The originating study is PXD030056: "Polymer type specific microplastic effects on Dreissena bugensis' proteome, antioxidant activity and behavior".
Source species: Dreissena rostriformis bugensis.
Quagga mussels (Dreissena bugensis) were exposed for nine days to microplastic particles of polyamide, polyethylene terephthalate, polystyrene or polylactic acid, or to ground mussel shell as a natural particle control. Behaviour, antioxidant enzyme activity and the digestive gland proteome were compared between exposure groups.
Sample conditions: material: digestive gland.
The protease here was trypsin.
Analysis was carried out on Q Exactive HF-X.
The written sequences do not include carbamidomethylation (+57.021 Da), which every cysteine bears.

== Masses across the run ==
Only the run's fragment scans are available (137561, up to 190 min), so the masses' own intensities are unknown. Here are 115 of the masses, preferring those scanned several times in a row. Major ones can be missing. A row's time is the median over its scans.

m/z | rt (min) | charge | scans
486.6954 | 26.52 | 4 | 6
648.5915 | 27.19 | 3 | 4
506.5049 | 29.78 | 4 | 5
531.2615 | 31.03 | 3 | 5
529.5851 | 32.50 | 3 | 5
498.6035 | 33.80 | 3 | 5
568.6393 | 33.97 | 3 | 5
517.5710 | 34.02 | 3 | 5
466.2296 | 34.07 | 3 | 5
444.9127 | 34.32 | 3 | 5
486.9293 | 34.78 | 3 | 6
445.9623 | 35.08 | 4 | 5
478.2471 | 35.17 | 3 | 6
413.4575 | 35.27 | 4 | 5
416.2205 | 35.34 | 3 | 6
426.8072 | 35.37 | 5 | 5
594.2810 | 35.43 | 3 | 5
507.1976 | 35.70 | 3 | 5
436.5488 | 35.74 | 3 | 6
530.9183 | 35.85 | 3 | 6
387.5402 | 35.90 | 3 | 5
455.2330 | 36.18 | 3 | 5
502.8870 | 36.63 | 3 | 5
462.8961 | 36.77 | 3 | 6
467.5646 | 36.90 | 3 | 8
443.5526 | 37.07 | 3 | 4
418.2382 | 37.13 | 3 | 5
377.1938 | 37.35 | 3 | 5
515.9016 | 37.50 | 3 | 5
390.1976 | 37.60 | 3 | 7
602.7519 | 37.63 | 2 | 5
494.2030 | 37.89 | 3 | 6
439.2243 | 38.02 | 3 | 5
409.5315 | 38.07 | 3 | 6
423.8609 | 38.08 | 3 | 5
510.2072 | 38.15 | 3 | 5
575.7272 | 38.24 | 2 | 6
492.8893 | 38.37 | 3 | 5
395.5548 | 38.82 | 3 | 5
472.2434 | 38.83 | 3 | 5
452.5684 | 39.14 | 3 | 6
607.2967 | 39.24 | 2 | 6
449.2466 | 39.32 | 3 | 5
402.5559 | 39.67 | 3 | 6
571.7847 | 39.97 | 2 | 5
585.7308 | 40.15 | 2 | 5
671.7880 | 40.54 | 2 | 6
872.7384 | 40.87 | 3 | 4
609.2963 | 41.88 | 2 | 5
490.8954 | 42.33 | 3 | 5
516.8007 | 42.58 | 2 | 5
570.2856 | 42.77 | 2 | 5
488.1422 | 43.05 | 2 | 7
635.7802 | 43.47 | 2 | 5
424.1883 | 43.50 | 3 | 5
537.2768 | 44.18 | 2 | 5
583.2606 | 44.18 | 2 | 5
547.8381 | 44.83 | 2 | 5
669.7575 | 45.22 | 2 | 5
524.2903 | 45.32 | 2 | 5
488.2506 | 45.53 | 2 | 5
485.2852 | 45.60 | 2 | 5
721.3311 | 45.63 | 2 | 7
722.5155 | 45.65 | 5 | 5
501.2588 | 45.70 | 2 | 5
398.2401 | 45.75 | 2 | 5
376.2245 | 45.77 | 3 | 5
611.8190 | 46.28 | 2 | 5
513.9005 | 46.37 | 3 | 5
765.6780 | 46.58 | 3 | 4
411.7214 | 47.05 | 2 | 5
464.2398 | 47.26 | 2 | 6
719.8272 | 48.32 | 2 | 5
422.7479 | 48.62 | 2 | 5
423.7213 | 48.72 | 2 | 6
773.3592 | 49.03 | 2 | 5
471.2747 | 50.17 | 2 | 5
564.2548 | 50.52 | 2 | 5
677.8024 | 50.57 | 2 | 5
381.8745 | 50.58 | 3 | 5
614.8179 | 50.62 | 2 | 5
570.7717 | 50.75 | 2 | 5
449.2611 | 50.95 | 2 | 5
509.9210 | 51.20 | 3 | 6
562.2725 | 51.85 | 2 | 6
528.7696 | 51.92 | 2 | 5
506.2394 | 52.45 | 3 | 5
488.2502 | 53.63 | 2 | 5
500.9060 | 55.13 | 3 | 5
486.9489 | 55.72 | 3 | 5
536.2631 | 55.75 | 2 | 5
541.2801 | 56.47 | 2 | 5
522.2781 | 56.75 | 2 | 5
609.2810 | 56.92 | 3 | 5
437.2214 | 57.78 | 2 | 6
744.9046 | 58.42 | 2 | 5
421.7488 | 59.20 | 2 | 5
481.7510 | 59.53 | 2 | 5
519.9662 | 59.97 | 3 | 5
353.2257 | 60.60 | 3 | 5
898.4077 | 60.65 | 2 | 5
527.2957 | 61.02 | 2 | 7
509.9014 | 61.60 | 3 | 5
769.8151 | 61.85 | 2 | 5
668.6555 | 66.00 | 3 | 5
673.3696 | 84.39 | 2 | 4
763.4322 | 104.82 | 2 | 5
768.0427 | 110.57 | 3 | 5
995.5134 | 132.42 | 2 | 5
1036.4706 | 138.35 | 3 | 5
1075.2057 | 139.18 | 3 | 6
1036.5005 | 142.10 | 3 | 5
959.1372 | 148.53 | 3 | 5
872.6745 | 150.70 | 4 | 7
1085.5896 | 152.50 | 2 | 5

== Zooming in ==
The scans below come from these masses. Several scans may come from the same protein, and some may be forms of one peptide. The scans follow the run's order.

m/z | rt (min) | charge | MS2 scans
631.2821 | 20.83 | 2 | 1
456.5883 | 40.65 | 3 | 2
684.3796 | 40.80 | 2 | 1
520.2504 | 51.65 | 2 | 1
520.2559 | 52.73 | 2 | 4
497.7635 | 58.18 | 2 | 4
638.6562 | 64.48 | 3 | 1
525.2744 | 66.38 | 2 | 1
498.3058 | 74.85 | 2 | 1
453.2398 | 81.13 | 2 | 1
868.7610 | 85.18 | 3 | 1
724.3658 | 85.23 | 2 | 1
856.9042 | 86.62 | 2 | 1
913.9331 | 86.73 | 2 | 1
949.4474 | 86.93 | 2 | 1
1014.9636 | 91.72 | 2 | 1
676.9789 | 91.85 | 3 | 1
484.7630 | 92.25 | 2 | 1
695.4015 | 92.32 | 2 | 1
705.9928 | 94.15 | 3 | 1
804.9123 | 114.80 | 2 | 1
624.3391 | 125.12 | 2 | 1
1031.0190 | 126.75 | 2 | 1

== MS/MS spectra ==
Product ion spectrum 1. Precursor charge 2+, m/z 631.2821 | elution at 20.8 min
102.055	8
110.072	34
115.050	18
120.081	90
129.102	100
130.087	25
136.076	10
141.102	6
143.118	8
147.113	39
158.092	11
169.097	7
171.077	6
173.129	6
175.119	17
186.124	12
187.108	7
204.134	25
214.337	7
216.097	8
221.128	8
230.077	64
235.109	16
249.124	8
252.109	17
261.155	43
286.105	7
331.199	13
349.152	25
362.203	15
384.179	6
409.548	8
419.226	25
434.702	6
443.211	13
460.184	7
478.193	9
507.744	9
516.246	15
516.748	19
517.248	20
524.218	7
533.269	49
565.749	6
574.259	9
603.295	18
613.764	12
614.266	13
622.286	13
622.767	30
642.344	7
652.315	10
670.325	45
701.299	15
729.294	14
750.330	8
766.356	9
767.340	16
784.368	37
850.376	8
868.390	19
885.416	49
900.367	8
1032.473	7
Best hit: GGDFTNHNGTGGK, probability 0.99
Protein: Peptidyl-prolyl cis-trans isomerase (DPMN_035039, A0A9D4M9T1, Dreissena polymorpha)
What each peak is:
y1-H2O: 129.102
immonium F: 120.081
b3: 230.077
y9: 885.416
y6: 533.269
y7: 670.325
y3: 261.155
y1: 147.113
y8: 784.368
immonium H: 110.072
p-NH3^2+: 622.767
y2: 204.134
y1-NH3: 130.087
y5: 419.226
y10^2+ isotope: 517.248
y10^2+: 516.748
y9-NH3: 868.390
b2: 115.050
int(NH): 252.109
y8-NH3: 767.340
y4: 362.203
a7: 701.299
y6-NH3: 516.246
b7: 729.294
y9^2+: 443.211
y2-H2O: 186.124
y7-H2O: 652.315
b5: 478.193
y8-H2O: 766.356
y11^2+: 574.259
y10-H2O^2+: 507.744
int(FT): 249.124
int(TN): 216.097
int(FT-CO): 221.128
b9: 900.367
b5-H2O: 460.184
y2-NH3: 187.108
y9-NH3^2+: 434.702
y11-NH3^2+: 565.749
y8-NH3^2+: 384.179

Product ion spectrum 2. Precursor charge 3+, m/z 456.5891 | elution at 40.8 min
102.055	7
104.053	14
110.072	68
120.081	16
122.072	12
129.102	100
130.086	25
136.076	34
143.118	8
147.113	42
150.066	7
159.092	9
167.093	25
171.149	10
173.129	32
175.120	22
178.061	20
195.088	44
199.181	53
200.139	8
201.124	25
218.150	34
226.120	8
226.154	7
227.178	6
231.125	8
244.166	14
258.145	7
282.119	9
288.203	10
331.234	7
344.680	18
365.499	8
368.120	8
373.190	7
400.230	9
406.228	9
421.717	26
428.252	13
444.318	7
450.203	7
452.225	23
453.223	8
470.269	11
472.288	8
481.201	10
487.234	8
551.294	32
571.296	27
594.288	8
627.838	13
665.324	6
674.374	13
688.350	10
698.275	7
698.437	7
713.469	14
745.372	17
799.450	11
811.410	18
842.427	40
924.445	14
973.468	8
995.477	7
Best hit: IISDKHDDIIAK, probability 0.99
Protein: 26S proteasome regulatory subunit RPN2 C-terminal domain-containing protein (DPMN_138213, A0A9D4G6W6, Dreissena polymorpha)
What each peak is:
y1-H2O: 129.102
immonium H: 110.072
a2: 199.181
y1: 147.113
y2: 218.150
y10^2+: 571.296
y1-NH3: 130.086
y2-NH3: 201.124
b8: 924.445
y11^2+: 627.838
y6: 674.374
y8^2+: 470.269
int(HDDI): 481.201
y2-H2O: 200.139
int(HDD): 368.120
y3: 331.234
y4: 444.318
b2: 227.178
Another precursor seems to contribute: GHSIMPGHVNYR, 3+, precursor 456.56. Ions: y1 175.120, b2 195.088, b3 282.119, y3 452.225, y4 551.294, y5 688.350, y6 745.372, y7 842.427, y8 973.468

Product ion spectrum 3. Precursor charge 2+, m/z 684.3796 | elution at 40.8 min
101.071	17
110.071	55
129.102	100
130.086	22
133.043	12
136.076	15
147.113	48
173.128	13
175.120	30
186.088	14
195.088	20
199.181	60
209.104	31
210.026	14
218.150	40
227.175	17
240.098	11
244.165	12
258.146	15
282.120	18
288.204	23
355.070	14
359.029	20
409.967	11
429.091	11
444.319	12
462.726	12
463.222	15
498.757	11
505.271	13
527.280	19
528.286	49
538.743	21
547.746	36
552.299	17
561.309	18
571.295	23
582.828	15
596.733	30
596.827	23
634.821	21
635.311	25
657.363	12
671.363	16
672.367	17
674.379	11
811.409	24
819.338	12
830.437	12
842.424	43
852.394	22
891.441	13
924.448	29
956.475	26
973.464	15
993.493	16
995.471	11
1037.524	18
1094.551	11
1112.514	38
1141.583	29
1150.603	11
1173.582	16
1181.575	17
Same neutral mass as scan 2, in a different charge state and at about the same time. The peaks in common include scan 2's b2, b8, y1, y2, y4, y6 and y10^2+.
Best hit: IISDKHDDIIAK, probability 0.98
Protein: 26S proteasome regulatory subunit RPN2 C-terminal domain-containing protein (DPMN_138213, A0A9D4G6W6, Dreissena polymorpha)
What each peak is:
y1-H2O: 129.102
a2: 199.181
immonium H: 110.071
y1: 147.113
y2: 218.150
b8: 924.448
y10: 1141.583
y10^2+: 571.295
y1-NH3: 130.086
b9: 1037.524
b2: 227.175
y4: 444.319
b8^2+: 462.726
b10: 1150.603
y6: 674.379

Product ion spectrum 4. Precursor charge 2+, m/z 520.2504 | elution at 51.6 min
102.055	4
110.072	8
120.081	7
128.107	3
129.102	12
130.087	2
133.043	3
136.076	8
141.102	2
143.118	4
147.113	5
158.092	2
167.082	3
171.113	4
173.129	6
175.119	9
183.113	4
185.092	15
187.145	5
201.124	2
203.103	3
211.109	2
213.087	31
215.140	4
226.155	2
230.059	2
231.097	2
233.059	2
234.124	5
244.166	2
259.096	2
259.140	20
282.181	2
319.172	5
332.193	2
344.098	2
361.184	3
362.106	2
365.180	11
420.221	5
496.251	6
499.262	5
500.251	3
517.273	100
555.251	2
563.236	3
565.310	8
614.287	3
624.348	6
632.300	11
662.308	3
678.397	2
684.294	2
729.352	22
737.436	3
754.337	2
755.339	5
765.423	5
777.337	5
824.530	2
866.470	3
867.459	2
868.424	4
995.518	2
Best hit: CNSIYLNR, probability 0.90
Protein: SUMO-activating enzyme subunit (DPMN_180475, A0A9D4EFY0, Dreissena polymorpha)
What each peak is:
y1: 175.119
immonium Y: 136.076
y4: 565.310
y6: 765.423
a1: 133.043
b3: 362.106
y5: 678.397
b3-H2O: 344.098
y1-NH3: 158.092

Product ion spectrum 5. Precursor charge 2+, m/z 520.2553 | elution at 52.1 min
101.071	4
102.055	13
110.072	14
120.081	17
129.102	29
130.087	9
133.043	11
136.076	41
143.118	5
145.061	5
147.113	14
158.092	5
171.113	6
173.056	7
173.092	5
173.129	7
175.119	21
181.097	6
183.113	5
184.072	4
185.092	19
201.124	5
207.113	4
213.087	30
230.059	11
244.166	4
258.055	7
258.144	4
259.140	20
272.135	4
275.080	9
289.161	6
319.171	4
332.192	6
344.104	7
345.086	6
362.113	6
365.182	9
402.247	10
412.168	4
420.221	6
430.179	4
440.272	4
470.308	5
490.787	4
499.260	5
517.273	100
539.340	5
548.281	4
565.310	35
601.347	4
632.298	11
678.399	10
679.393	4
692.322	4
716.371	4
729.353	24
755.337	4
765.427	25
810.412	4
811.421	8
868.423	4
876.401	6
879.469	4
The same precursor as scan 4 and at about the same time. The peaks in common include scan 4's b3, y1, y4, y5 and y6.
Best hit: CNSIYLNR, probability 0.99
Protein: SUMO-activating enzyme subunit (DPMN_180475, A0A9D4EFY0, Dreissena polymorpha)
What each peak is:
immonium Y: 136.076
y4: 565.310
y6: 765.427
y1: 175.119
a1: 133.043
y3: 402.247
y5: 678.399
b2: 275.080
b2-NH3: 258.055
b3-H2O: 344.104
y2: 289.161
b3: 362.113
b3-NH3: 345.086
y1-NH3: 158.092
y4-NH3: 548.281
y2-NH3: 272.135
y7: 879.469

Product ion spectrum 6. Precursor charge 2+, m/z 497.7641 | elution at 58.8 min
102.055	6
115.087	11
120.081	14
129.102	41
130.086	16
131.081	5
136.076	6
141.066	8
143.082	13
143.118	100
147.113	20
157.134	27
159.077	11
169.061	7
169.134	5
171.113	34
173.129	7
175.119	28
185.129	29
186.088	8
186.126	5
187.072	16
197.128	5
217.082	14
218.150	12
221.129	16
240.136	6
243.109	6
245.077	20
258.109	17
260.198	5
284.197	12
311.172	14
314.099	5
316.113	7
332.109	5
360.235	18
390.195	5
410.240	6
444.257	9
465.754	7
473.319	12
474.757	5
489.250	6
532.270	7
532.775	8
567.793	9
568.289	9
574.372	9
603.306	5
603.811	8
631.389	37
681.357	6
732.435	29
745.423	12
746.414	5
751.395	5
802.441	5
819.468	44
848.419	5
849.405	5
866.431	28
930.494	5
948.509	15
Best hit: KDENFTLK, probability 0.70
Protein: Peptidyl-prolyl cis-trans isomerase (DPMN_035039, A0A9D4M9T1, Dreissena polymorpha), if the peptide is right
What each peak is:
y1-H2O: 129.102
y7: 866.431
y1: 147.113
y1-NH3: 130.086
immonium F: 120.081
p-NH3^2+: 489.250
immonium E: 102.055
y2: 260.198
y7-NH3: 849.405
y6: 751.395
b7: 848.419

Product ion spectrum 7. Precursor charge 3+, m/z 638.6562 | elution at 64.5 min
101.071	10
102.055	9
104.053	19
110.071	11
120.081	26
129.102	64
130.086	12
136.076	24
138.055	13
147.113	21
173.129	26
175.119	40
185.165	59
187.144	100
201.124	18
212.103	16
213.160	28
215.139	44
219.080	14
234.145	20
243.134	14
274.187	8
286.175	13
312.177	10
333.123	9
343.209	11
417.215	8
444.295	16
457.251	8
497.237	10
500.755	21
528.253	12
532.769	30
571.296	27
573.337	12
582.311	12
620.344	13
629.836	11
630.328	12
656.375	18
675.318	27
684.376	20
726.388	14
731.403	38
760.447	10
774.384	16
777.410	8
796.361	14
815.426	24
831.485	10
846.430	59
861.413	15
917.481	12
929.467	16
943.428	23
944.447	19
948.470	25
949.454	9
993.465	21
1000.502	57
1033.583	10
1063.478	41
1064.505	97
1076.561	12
Best hit: KKEPEPNFEMLNNPAR, probability 0.99
Protein: 26S proteasome regulatory subunit RPN2 C-terminal domain-containing protein (DPMN_138213, A0A9D4G6W6, Dreissena polymorpha)
What each peak is:
b2^2+: 129.102
y1: 175.119
y5: 571.296
immonium F: 120.081
y7: 815.426
y6: 684.376
immonium M: 104.053
b15-H2O^2+: 861.413
y3: 343.209
immonium E: 102.055
y4: 457.251

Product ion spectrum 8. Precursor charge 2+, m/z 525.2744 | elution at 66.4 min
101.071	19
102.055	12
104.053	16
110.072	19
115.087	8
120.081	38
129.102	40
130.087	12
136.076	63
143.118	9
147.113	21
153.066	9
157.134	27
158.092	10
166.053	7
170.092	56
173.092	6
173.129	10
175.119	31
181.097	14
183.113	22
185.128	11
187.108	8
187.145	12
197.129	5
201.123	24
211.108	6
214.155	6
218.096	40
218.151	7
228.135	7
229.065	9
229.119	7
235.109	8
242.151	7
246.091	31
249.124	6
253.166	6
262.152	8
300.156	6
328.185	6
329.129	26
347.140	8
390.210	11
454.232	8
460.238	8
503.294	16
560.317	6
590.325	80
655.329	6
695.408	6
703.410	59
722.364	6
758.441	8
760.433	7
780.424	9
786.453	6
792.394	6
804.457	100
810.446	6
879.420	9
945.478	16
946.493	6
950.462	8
Best hit: NMTISLQSR, probability 0.99
Protein: 26S proteasome regulatory subunit RPN2 C-terminal domain-containing protein (DPMN_138213, A0A9D4G6W6, Dreissena polymorpha)
What each peak is:
y7: 804.457
y5: 590.325
y6: 703.410
a2: 218.096
y1: 175.119
b2: 246.091
b3-H2O: 329.129
int(IS): 201.123
int(IS-H2O): 183.113
immonium Q: 101.071
immonium M: 104.053
y4: 503.294
y3: 390.210
y1-NH3: 158.092
int(IS-CO): 173.129
b2-NH3: 229.065
y2: 262.152
b3: 347.140
int(LQ): 242.151
y7-H2O: 786.453
int(LQ-CO): 214.155

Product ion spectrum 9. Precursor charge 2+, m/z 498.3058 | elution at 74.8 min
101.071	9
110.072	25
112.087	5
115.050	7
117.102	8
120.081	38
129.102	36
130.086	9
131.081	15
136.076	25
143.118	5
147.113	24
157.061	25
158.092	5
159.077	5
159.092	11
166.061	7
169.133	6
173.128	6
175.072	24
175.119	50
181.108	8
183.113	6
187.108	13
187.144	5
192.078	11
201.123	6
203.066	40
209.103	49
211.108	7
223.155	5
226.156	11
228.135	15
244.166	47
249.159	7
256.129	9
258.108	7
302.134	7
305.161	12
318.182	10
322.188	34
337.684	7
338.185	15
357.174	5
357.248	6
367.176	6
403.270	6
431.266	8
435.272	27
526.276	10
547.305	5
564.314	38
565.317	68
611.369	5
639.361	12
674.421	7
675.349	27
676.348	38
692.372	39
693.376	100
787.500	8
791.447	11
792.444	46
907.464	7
Best hit: AHIFVIAPK, probability 0.40
Protein: SUMO-activating enzyme subunit (DPMN_180475, A0A9D4EFY0, Dreissena polymorpha), if the peptide is right
What each peak is:
b2: 209.103
y2: 244.166
immonium F: 120.081
y1-H2O: 129.102
b3: 322.188
immonium H: 110.072
y1: 147.113
y2-H2O: 226.156
y1-NH3: 130.086
a2: 181.108
int(FVIA): 431.266
y7: 787.500
y6: 674.421

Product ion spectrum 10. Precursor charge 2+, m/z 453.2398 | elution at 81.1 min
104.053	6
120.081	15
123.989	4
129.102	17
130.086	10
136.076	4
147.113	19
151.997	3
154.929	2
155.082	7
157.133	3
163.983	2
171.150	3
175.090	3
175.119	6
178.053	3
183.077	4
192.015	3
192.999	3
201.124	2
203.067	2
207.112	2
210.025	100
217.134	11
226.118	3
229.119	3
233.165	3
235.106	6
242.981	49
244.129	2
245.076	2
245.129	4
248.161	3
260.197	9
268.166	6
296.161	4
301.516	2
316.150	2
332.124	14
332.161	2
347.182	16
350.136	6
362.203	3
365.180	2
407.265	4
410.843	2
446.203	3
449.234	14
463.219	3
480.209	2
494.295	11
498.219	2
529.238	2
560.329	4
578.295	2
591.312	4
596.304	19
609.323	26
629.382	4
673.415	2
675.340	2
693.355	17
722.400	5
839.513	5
Best hit: (+42.01)-AVPFSNTK, probability 0.99
Protein: RIIa domain-containing protein (DPMN_128039, A0A9D4JX15, Dreissena polymorpha)
What each peak is:
y5: 596.304
y1: 147.113
y1-H2O: 129.102
y6: 693.355
y6^2+: 347.182
immonium F: 120.081
y4: 449.234
y1-NH3: 130.086
y3: 362.203
y2: 248.161
int(PFSN): 446.203
int(PFS): 332.161
y5-H2O: 578.295
y6-H2O: 675.340

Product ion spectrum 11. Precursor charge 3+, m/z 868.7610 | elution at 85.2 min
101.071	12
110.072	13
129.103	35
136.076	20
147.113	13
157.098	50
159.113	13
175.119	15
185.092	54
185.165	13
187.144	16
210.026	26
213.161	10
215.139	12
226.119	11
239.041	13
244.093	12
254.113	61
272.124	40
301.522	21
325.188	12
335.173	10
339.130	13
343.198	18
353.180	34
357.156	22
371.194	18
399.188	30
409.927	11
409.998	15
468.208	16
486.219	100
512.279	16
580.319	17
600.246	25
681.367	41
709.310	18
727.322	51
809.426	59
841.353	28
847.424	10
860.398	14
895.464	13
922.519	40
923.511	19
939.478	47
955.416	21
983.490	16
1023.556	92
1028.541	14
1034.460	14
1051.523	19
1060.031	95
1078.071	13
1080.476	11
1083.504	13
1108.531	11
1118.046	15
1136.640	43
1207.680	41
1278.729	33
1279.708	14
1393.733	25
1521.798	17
Best hit: SPSVDPGSPQQ(+0.98)QDAALTIQTNYRK as its M+2 isotope, probability 0.40 / SPSVDPGSPQ(+0.98)QQDAALTIQTNYRK as its M+2 isotope, probability 0.25 / SPSVDPGSPQQQDAALTIQTNYRK as its M+3 isotope, probability 0.20
Protein: RIIa domain-containing protein (DPMN_128039, A0A9D4JX15, Dreissena polymorpha)
What each peak is, assuming the first:
b5: 486.219
y8: 1023.556
b3-H2O: 254.113
y6: 809.426
b2: 185.092
b8: 727.322
a2: 157.098
y9: 1136.640
y10: 1207.680
y5: 681.367
b3: 272.124
y1-H2O: 129.103
b4-H2O: 353.180
int(PSVD): 399.188
y12: 1393.733
immonium Y: 136.076
b8-H2O: 709.310
a4: 343.198
b4: 371.194
y4: 580.319
y13: 1521.798
int(LT-CO): 187.144
b5-H2O: 468.208
y8^2+: 512.279
y1: 147.113
int(LT): 215.139
int(QD): 244.093
immonium Q: 101.071
int(PQ): 226.119

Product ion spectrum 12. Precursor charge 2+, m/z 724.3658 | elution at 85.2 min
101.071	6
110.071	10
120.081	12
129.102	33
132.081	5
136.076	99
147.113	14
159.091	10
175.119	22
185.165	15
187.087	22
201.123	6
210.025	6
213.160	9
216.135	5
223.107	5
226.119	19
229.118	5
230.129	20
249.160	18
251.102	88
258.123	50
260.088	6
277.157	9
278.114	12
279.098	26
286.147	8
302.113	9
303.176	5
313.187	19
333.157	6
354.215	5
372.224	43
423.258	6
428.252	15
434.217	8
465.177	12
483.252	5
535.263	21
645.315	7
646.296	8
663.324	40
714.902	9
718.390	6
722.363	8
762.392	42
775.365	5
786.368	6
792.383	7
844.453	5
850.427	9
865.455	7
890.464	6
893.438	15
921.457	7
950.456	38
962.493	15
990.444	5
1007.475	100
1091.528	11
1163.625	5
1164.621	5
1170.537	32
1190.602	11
Best hit: AWVEGIQYEPQK, probability 0.99
Protein: SUMO-activating enzyme subunit (DPMN_180475, A0A9D4EFY0, Dreissena polymorpha)
What each peak is:
immonium Y: 136.076
b2: 258.123
y3: 372.224
y1-H2O: 129.102
a2: 230.129
y8: 962.493
y1: 147.113
y9: 1091.528
y10: 1190.602
immonium W: 159.091
y6: 792.383
immonium Q: 101.071
y4-H2O: 483.252
y6-NH3: 775.365
y3-H2O: 354.215

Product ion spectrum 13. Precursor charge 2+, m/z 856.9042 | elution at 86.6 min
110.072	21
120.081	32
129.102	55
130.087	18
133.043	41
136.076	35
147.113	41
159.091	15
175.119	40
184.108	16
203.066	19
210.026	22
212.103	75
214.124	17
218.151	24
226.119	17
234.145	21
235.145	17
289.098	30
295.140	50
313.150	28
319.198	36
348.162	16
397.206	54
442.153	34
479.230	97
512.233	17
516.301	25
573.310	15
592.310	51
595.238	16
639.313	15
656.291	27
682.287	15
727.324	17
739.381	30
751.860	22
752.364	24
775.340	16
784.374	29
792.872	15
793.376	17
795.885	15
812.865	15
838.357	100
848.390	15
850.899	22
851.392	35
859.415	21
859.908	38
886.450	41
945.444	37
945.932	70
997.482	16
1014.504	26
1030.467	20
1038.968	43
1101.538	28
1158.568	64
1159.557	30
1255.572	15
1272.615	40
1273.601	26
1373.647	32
Best hit: AGPNTNGSQFFLCTAK, probability 0.50 / AGPNTNGSQFFICTAK, probability 0.50
Protein: Peptidyl-prolyl cis-trans isomerase (DPMN_035039, A0A9D4M9T1, Dreissena polymorpha)
What each peak is, assuming the first:
y4: 479.230
y10: 1158.568
y1-H2O: 129.102
y5: 592.310
int(PNT-H2O): 295.140
immonium C(cam): 133.043
y1: 147.113
y7: 886.450
y11: 1272.615
y3: 319.198
immonium F: 120.081
y12: 1373.647
y6: 739.381
y14-NH3^2+: 784.374
int(PNT): 313.150
y9: 1101.538
y8: 1014.504
y2: 218.151
y1-NH3: 130.087
y14^2+ isotope: 793.376
b3: 226.119
b7-NH3: 595.238
y8-NH3: 997.482
y11-NH3: 1255.572
b8-NH3: 682.287
y15-NH3^2+: 812.865
y14^2+: 792.872
p-NH3^2+: 848.390

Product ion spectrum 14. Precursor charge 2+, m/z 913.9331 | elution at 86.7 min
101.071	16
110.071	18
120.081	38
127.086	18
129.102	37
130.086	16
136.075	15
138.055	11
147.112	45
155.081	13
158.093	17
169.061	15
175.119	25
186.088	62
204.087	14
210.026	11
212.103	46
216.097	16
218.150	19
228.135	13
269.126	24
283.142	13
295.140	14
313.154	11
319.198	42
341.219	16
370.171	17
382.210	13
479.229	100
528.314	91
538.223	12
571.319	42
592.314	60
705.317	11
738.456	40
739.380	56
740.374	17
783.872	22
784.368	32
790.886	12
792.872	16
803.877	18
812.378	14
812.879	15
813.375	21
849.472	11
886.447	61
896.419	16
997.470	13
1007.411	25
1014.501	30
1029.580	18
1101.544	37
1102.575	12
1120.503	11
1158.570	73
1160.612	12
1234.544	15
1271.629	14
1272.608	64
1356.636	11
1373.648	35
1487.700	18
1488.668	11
Best hit: NAGPNTNGSQFFLCTAK, probability 0.50 / NAGPNTNGSQFFICTAK, probability 0.50
Protein: Peptidyl-prolyl cis-trans isomerase (DPMN_035039, A0A9D4M9T1, Dreissena polymorpha)
What each peak is, assuming the first:
y4: 479.229
y10: 1158.570
y11: 1272.608
b2: 186.088
y7: 886.447
y5: 592.314
y6: 739.380
int(PN): 212.103
y1: 147.112
y3: 319.198
immonium F: 120.081
y9: 1101.544
y1-H2O: 129.102
y12: 1373.648
y14-NH3^2+: 784.368
y8: 1014.501
int(GPN): 269.126
y14-H2O^2+: 783.872
y15-NH3^2+ isotope: 813.375
y2: 218.150
y13: 1487.700
int(GP-CO): 127.086
int(GPNT): 370.171
a2: 158.093
int(NT): 216.097
immonium Q: 101.071
y1-NH3: 130.086
y14^2+: 792.872
y15-NH3^2+: 812.879
b2-NH3: 169.061
int(PNT-H2O): 295.140
y15-H2O^2+: 812.378
y8-NH3: 997.470
int(GP): 155.081
b6-NH3: 538.223
y12-NH3: 1356.636
int(PNT): 313.154

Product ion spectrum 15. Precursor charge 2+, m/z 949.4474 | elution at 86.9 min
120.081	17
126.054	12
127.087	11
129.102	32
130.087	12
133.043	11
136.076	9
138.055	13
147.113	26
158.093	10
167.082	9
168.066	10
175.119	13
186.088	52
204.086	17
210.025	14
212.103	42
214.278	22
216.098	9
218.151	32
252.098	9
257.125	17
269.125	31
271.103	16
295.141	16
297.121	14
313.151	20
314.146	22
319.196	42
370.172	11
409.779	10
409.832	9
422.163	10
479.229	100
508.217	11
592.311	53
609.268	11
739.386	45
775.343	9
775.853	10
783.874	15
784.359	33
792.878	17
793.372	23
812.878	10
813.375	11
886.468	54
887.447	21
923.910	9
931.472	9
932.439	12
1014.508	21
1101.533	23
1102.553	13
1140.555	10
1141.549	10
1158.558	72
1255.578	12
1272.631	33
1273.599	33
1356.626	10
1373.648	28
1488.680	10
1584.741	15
Best hit: ANAGPNTNGSQFFLCTAK, probability 0.50 / ANAGPNTNGSQFFICTAK, probability 0.50
Protein: Peptidyl-prolyl cis-trans isomerase (DPMN_035039, A0A9D4M9T1, Dreissena polymorpha)
What each peak is, assuming the first:
y4: 479.229
y10: 1158.558
y5: 592.311
b2: 186.088
y6: 739.386
int(PN): 212.103
y3: 319.196
y14-NH3^2+: 784.359
y2: 218.151
y1-H2O: 129.102
int(GPN): 269.125
y12: 1373.648
y1: 147.113
y14^2+ isotope: 793.372
y9: 1101.533
b4: 314.146
y8: 1014.508
int(PNT): 313.151
immonium F: 120.081
y14^2+: 792.878
b3: 257.125
int(PNT-H2O): 295.141
y14-H2O^2+: 783.874
y14: 1584.741
b4-NH3: 297.121
y11-NH3: 1255.578
y1-NH3: 130.087
b6-NH3: 508.217
b7-NH3: 609.268
int(GPNT): 370.172
immonium C(cam): 133.043
y15-NH3^2+ isotope: 813.375
y12-NH3: 1356.626
y10-NH3: 1141.549
y10-H2O: 1140.555
y15-NH3^2+: 812.878
a2: 158.093
int(NT): 216.098

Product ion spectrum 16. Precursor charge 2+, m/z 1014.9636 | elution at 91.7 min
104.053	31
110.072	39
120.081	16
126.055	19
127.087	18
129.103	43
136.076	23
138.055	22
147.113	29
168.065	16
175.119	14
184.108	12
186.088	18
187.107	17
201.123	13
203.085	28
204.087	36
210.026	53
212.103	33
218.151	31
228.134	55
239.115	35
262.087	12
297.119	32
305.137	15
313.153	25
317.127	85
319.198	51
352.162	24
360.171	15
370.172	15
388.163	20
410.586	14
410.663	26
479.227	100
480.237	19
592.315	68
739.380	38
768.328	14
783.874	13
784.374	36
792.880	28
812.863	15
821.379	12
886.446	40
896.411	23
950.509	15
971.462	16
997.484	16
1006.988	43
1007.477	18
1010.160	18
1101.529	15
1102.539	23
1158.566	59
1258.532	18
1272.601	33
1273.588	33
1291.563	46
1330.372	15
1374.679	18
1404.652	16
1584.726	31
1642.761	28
Best hit: MANAGPNTNGSQFFLCTAK, probability 0.50 / MANAGPNTNGSQFFICTAK, probability 0.50
Protein: Peptidyl-prolyl cis-trans isomerase (DPMN_035039, A0A9D4M9T1, Dreissena polymorpha)
What each peak is, assuming the first:
y4: 479.227
b3: 317.127
y5: 592.315
y10: 1158.566
y3: 319.198
y1-H2O: 129.103
y7: 886.446
y6: 739.380
y14-NH3^2+: 784.374
int(PN): 212.103
y11: 1272.601
immonium M: 104.053
y14: 1584.726
y2: 218.151
y1: 147.113
b2: 203.085
y14^2+: 792.880
int(PNT): 313.153
b4: 388.163
int(AN): 186.088
y8-NH3: 997.484
immonium F: 120.081
y9: 1101.529
y15-NH3^2+: 812.863
a4: 360.171
int(GPNT): 370.172
y14-H2O^2+: 783.874
y2-NH3: 201.123
int(PN-CO): 184.108
int(CT): 262.087
y15^2+: 821.379

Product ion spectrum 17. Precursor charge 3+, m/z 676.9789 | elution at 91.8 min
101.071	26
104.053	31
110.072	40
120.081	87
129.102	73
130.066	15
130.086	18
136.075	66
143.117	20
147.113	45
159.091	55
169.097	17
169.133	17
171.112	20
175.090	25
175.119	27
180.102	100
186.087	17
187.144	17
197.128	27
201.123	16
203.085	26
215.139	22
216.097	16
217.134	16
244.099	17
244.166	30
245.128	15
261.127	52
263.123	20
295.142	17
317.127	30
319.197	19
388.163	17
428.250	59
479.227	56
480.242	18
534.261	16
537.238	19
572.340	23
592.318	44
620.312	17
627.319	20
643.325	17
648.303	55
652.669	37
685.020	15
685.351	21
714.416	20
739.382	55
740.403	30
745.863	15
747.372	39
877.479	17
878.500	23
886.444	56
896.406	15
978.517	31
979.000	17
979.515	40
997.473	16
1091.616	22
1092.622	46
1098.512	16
Best hit: MANAGPNTNGSQFFLCTAK, probability 0.50 / MANAGPNTNGSQFFICTAK, probability 0.50
Protein: Peptidyl-prolyl cis-trans isomerase (DPMN_035039, A0A9D4M9T1, Dreissena polymorpha)
What each peak is, assuming the first:
immonium F: 120.081
y1-H2O: 129.102
y7: 886.444
y4: 479.227
y6: 739.382
y1: 147.113
immonium M: 104.053
b3: 317.127
b2: 203.085
immonium Q: 101.071
a2: 175.090
y3: 319.197
y1-NH3: 130.086
b4: 388.163
y8-NH3: 997.473
y2-NH3: 201.123

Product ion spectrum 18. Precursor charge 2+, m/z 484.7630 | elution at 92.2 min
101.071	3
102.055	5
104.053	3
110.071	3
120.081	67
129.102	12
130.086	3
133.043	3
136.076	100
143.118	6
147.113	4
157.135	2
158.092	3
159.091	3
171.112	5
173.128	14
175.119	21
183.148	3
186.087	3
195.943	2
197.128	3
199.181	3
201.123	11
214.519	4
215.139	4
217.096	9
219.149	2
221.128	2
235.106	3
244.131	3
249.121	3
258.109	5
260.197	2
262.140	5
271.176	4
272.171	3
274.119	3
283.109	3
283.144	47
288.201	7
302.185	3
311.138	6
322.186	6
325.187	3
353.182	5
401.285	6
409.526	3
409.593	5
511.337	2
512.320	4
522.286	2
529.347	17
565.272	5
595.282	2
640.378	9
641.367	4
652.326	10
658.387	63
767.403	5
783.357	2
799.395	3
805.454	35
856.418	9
Best hit: YFEQLLR, probability 0.98
Protein: RIIa domain-containing protein (DPMN_128039, A0A9D4JX15, Dreissena polymorpha)
What each peak is:
immonium Y: 136.076
immonium F: 120.081
y5: 658.387
a2: 283.144
y6: 805.454
y1: 175.119
y4: 529.347
y5-H2O: 640.378
y2: 288.201
b2: 311.138
y3: 401.285
immonium E: 102.055
int(EQ): 258.109
y5-NH3: 641.367
y2-NH3: 271.176
y4-NH3: 512.320
y1-NH3: 158.092
immonium Q: 101.071
y4-H2O: 511.337

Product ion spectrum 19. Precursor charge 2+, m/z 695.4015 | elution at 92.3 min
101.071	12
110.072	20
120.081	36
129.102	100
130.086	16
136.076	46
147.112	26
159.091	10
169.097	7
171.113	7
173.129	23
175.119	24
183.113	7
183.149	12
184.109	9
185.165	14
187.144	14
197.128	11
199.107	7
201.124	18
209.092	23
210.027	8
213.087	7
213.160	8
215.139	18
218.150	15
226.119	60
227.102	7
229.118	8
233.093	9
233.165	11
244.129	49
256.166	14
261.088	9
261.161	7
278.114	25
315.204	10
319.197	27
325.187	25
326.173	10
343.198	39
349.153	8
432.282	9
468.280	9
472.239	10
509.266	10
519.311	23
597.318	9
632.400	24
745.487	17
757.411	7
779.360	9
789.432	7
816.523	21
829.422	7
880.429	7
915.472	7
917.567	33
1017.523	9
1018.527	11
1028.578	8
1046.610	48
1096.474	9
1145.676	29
Best hit: DKVETAILSITAK as its M+1 isotope, probability 0.99
Protein: 26S proteasome regulatory subunit RPN2 C-terminal domain-containing protein (DPMN_138213, A0A9D4G6W6, Dreissena polymorpha)
What each peak is:
y1-H2O: 129.102
b2-H2O: 226.119
b2: 244.129
y10: 1046.610
b3: 343.198
y9: 917.567
y11: 1145.676
y3: 319.197
y1: 147.112
b3-H2O: 325.187
y6: 632.400
y5: 519.311
y8: 816.523
y2-NH3: 201.124
int(IT): 215.139
y7: 745.487
y1-NH3: 130.086
y2: 218.150
int(IT-CO): 187.144
int(IT-H2O): 197.128
a3: 315.204
b3-NH3: 326.173
b4: 472.239
y4: 432.282
int(VE): 229.118
b2-NH3: 227.102
b7: 757.411

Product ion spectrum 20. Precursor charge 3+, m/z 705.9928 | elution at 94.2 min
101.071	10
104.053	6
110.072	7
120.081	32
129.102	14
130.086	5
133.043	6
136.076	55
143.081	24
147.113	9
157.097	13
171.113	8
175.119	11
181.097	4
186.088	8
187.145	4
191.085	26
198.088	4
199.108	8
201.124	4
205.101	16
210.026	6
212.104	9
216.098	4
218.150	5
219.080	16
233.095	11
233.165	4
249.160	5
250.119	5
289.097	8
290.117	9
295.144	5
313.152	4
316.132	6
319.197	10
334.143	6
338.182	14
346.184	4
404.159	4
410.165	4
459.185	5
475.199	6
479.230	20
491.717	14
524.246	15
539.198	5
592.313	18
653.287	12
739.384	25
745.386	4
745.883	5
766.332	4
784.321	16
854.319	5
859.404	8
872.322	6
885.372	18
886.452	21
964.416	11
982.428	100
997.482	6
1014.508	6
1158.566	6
Best hit: SMANAGPNTNGSQFFLCTAK, probability 0.50 / SMANAGPNTNGSQFFICTAK, probability 0.50
Protein: Peptidyl-prolyl cis-trans isomerase (DPMN_035039, A0A9D4M9T1, Dreissena polymorpha)
What each peak is, assuming the first:
immonium F: 120.081
a2: 191.085
y6: 739.384
y7: 886.452
y4: 479.230
y5: 592.313
b2: 219.080
y1-H2O: 129.102
immonium Q: 101.071
y3: 319.197
b3: 290.117
y1: 147.113
b5: 475.199
immonium C(cam): 133.043
y10: 1158.566
y8: 1014.508
y8-NH3: 997.482
immonium M: 104.053
y1-NH3: 130.086
y2: 218.150
y2-NH3: 201.124
int(PNT): 313.152
b4: 404.159

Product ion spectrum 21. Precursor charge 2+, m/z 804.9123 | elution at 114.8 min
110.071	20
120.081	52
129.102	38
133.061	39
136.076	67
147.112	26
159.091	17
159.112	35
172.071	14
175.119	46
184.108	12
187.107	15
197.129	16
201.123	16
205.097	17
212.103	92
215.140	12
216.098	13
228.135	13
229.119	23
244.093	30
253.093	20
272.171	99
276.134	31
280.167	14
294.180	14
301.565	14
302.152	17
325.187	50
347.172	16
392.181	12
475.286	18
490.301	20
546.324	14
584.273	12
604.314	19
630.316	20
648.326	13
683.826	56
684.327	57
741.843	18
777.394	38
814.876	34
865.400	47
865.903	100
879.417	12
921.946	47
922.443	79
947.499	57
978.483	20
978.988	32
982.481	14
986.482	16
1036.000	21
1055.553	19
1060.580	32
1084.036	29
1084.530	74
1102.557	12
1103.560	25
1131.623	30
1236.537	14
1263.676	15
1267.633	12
Best hit: FGAAMALGIACAGTGLK, probability 0.99
Protein: 26S proteasome regulatory subunit RPN2 C-terminal domain-containing protein (DPMN_138213, A0A9D4G6W6, Dreissena polymorpha)
What each peak is:
y10: 947.499
immonium F: 120.081
y8: 777.394
y1-H2O: 129.102
y11: 1060.580
b3: 276.134
y12: 1131.623
y1: 147.112
y5: 475.286
b2: 205.097
b4: 347.172
y6: 546.324

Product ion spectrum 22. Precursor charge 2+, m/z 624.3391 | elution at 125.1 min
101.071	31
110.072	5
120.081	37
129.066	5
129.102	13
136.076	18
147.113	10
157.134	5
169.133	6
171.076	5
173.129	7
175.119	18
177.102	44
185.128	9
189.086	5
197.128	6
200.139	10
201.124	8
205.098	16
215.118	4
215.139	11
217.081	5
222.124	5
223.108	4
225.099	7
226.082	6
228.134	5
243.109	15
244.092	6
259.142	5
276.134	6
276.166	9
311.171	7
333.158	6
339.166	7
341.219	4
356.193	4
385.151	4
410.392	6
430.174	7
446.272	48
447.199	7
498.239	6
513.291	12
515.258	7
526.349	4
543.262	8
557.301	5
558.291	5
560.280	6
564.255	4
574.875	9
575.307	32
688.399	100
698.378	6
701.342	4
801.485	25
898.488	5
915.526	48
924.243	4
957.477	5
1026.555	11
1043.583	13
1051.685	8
Best hit: GFQNILEGLTR, probability 0.99
Protein: RIIa domain-containing protein (DPMN_128039, A0A9D4JX15, Dreissena polymorpha)
What each peak is:
y6: 688.399
y8: 915.526
y4: 446.272
a2: 177.102
immonium F: 120.081
immonium Q: 101.071
y7: 801.485
y1: 175.119
b2: 205.098
int(QN): 243.109
y9: 1043.583
y9-H2O^2+: 513.291
int(LT): 215.139
y9-NH3: 1026.555
int(NI-CO): 200.139
y2: 276.166
b5-NH3: 543.262
b4-NH3: 430.174
b4: 447.199
int(LT-H2O): 197.128
b5: 560.280
int(FQ): 276.134
b3: 333.158
y2-NH3: 259.142
y5-NH3: 558.291
y5-H2O: 557.301
int(NI): 228.134
int(QNI): 356.193
int(NIL): 341.219

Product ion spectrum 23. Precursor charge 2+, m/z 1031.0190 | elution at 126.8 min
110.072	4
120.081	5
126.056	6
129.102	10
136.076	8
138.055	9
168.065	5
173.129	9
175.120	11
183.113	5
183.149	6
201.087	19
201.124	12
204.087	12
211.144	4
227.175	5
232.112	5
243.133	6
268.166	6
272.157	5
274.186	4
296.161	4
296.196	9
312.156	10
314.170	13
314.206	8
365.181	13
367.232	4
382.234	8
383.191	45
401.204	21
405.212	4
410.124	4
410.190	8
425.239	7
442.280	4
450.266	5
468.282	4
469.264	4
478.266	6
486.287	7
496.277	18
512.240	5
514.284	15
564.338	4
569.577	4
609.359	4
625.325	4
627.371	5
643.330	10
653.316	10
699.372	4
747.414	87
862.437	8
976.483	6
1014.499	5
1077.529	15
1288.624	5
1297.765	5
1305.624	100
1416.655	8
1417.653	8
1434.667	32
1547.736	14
Best hit: EAISLIEPMTNDPVNYVR, probability 0.99
Protein: 26S proteasome regulatory subunit RPN2 C-terminal domain-containing protein (DPMN_138213, A0A9D4G6W6, Dreissena polymorpha)
What each peak is:
y11: 1305.624
y6: 747.414
b4-H2O: 383.191
y12: 1434.667
b4: 401.204
b2: 201.087
b5-H2O: 496.277
y9: 1077.529
b5: 514.284
y13: 1547.736
b3: 314.170
int(IS): 201.124
y1: 175.120
y11^2+: 653.316
int(DPV): 312.156
int(IS-CO): 173.129
int(ISL-H2O): 296.196
y12-NH3: 1417.653
immonium Y: 136.076
int(ISL): 314.206
y12-H2O: 1416.655
y7: 862.437
int(IE): 243.133
y8: 976.483
b6: 627.371
int(LI): 227.175
int(IS-H2O): 183.113
b3-H2O: 296.161
b6-H2O: 609.359
y2: 274.186

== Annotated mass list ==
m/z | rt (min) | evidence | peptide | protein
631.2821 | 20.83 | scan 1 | GGDFTNHNGTGGK | Peptidyl-prolyl cis-trans isomerase (A0A9D4M9T1)
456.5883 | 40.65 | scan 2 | IISDKHDDIIAK | 26S proteasome regulatory subunit RPN2 C-terminal domain-containing protein (A0A9D4G6W6)
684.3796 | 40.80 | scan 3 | IISDKHDDIIAK | 26S proteasome regulatory subunit RPN2 C-terminal domain-containing protein (A0A9D4G6W6)
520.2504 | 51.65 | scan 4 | CNSIYLNR | SUMO-activating enzyme subunit (A0A9D4EFY0)
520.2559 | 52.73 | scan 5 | CNSIYLNR | SUMO-activating enzyme subunit (A0A9D4EFY0)
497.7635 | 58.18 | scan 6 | KDENFTLK (uncertain) | Peptidyl-prolyl cis-trans isomerase (A0A9D4M9T1), if the peptide is right
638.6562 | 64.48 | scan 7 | KKEPEPNFEMLNNPAR | 26S proteasome regulatory subunit RPN2 C-terminal domain-containing protein (A0A9D4G6W6)
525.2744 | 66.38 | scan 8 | NMTISLQSR | 26S proteasome regulatory subunit RPN2 C-terminal domain-containing protein (A0A9D4G6W6)
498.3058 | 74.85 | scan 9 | AHIFVIAPK (only a guess) | SUMO-activating enzyme subunit (A0A9D4EFY0), if the peptide is right
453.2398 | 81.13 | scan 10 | (+42.01)-AVPFSNTK | RIIa domain-containing protein (A0A9D4JX15)
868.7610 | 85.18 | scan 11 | SPSVDPGSPQQ(+0.98)QDAALTIQTNYRK as its M+2 isotope (uncertain) | RIIa domain-containing protein (A0A9D4JX15)
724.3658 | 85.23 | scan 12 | AWVEGIQYEPQK | SUMO-activating enzyme subunit (A0A9D4EFY0)
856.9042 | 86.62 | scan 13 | AGPNTNGSQFFLCTAK (I or L uncertain) | Peptidyl-prolyl cis-trans isomerase (A0A9D4M9T1)
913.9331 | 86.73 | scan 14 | NAGPNTNGSQFFLCTAK (I or L uncertain) | Peptidyl-prolyl cis-trans isomerase (A0A9D4M9T1)
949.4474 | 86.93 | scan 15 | ANAGPNTNGSQFFLCTAK (I or L uncertain) | Peptidyl-prolyl cis-trans isomerase (A0A9D4M9T1)
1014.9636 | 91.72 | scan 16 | MANAGPNTNGSQFFLCTAK (I or L uncertain) | Peptidyl-prolyl cis-trans isomerase (A0A9D4M9T1)
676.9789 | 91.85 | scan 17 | MANAGPNTNGSQFFLCTAK (I or L uncertain) | Peptidyl-prolyl cis-trans isomerase (A0A9D4M9T1)
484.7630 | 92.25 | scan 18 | YFEQLLR | RIIa domain-containing protein (A0A9D4JX15)
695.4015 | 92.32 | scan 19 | DKVETAILSITAK as its M+1 isotope | 26S proteasome regulatory subunit RPN2 C-terminal domain-containing protein (A0A9D4G6W6)
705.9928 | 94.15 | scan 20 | SMANAGPNTNGSQFFLCTAK (I or L uncertain) | Peptidyl-prolyl cis-trans isomerase (A0A9D4M9T1)
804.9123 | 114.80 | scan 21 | FGAAMALGIACAGTGLK | 26S proteasome regulatory subunit RPN2 C-terminal domain-containing protein (A0A9D4G6W6)
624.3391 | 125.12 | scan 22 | GFQNILEGLTR | RIIa domain-containing protein (A0A9D4JX15)
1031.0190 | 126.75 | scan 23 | EAISLIEPMTNDPVNYVR | 26S proteasome regulatory subunit RPN2 C-terminal domain-containing protein (A0A9D4G6W6)

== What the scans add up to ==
- Scans 1, 13, 14, 15, 16, 17 and 20: 6 peptides of Peptidyl-prolyl cis-trans isomerase (DPMN_035039, A0A9D4M9T1, Dreissena polymorpha). These scans cover residues 64-76 and 99-118 of its 164 residues. Scan 6 may belong here too.
- Scans 2, 3, 7, 8, 19, 21 and 23: 6 peptides of 26S proteasome regulatory subunit RPN2 C-terminal domain-containing protein (DPMN_138213, A0A9D4G6W6, Dreissena polymorpha). These scans cover residues 52-86, 118-129, 145-153, 228-240 and 296-311 of its 382 residues.
- Scans 4, 5 and 12: 2 peptides of SUMO-activating enzyme subunit (DPMN_180475, A0A9D4EFY0, Dreissena polymorpha). These scans cover residues 71-82 and 235-242 of its 458 residues. Scan 9 may belong here too.
- Scans 10, 11, 18 and 22: 4 peptides of RIIa domain-containing protein (DPMN_128039, A0A9D4JX15, Dreissena polymorpha). These scans cover residues 2-9, 15-25, 42-48 and 76-99 of its 420 residues.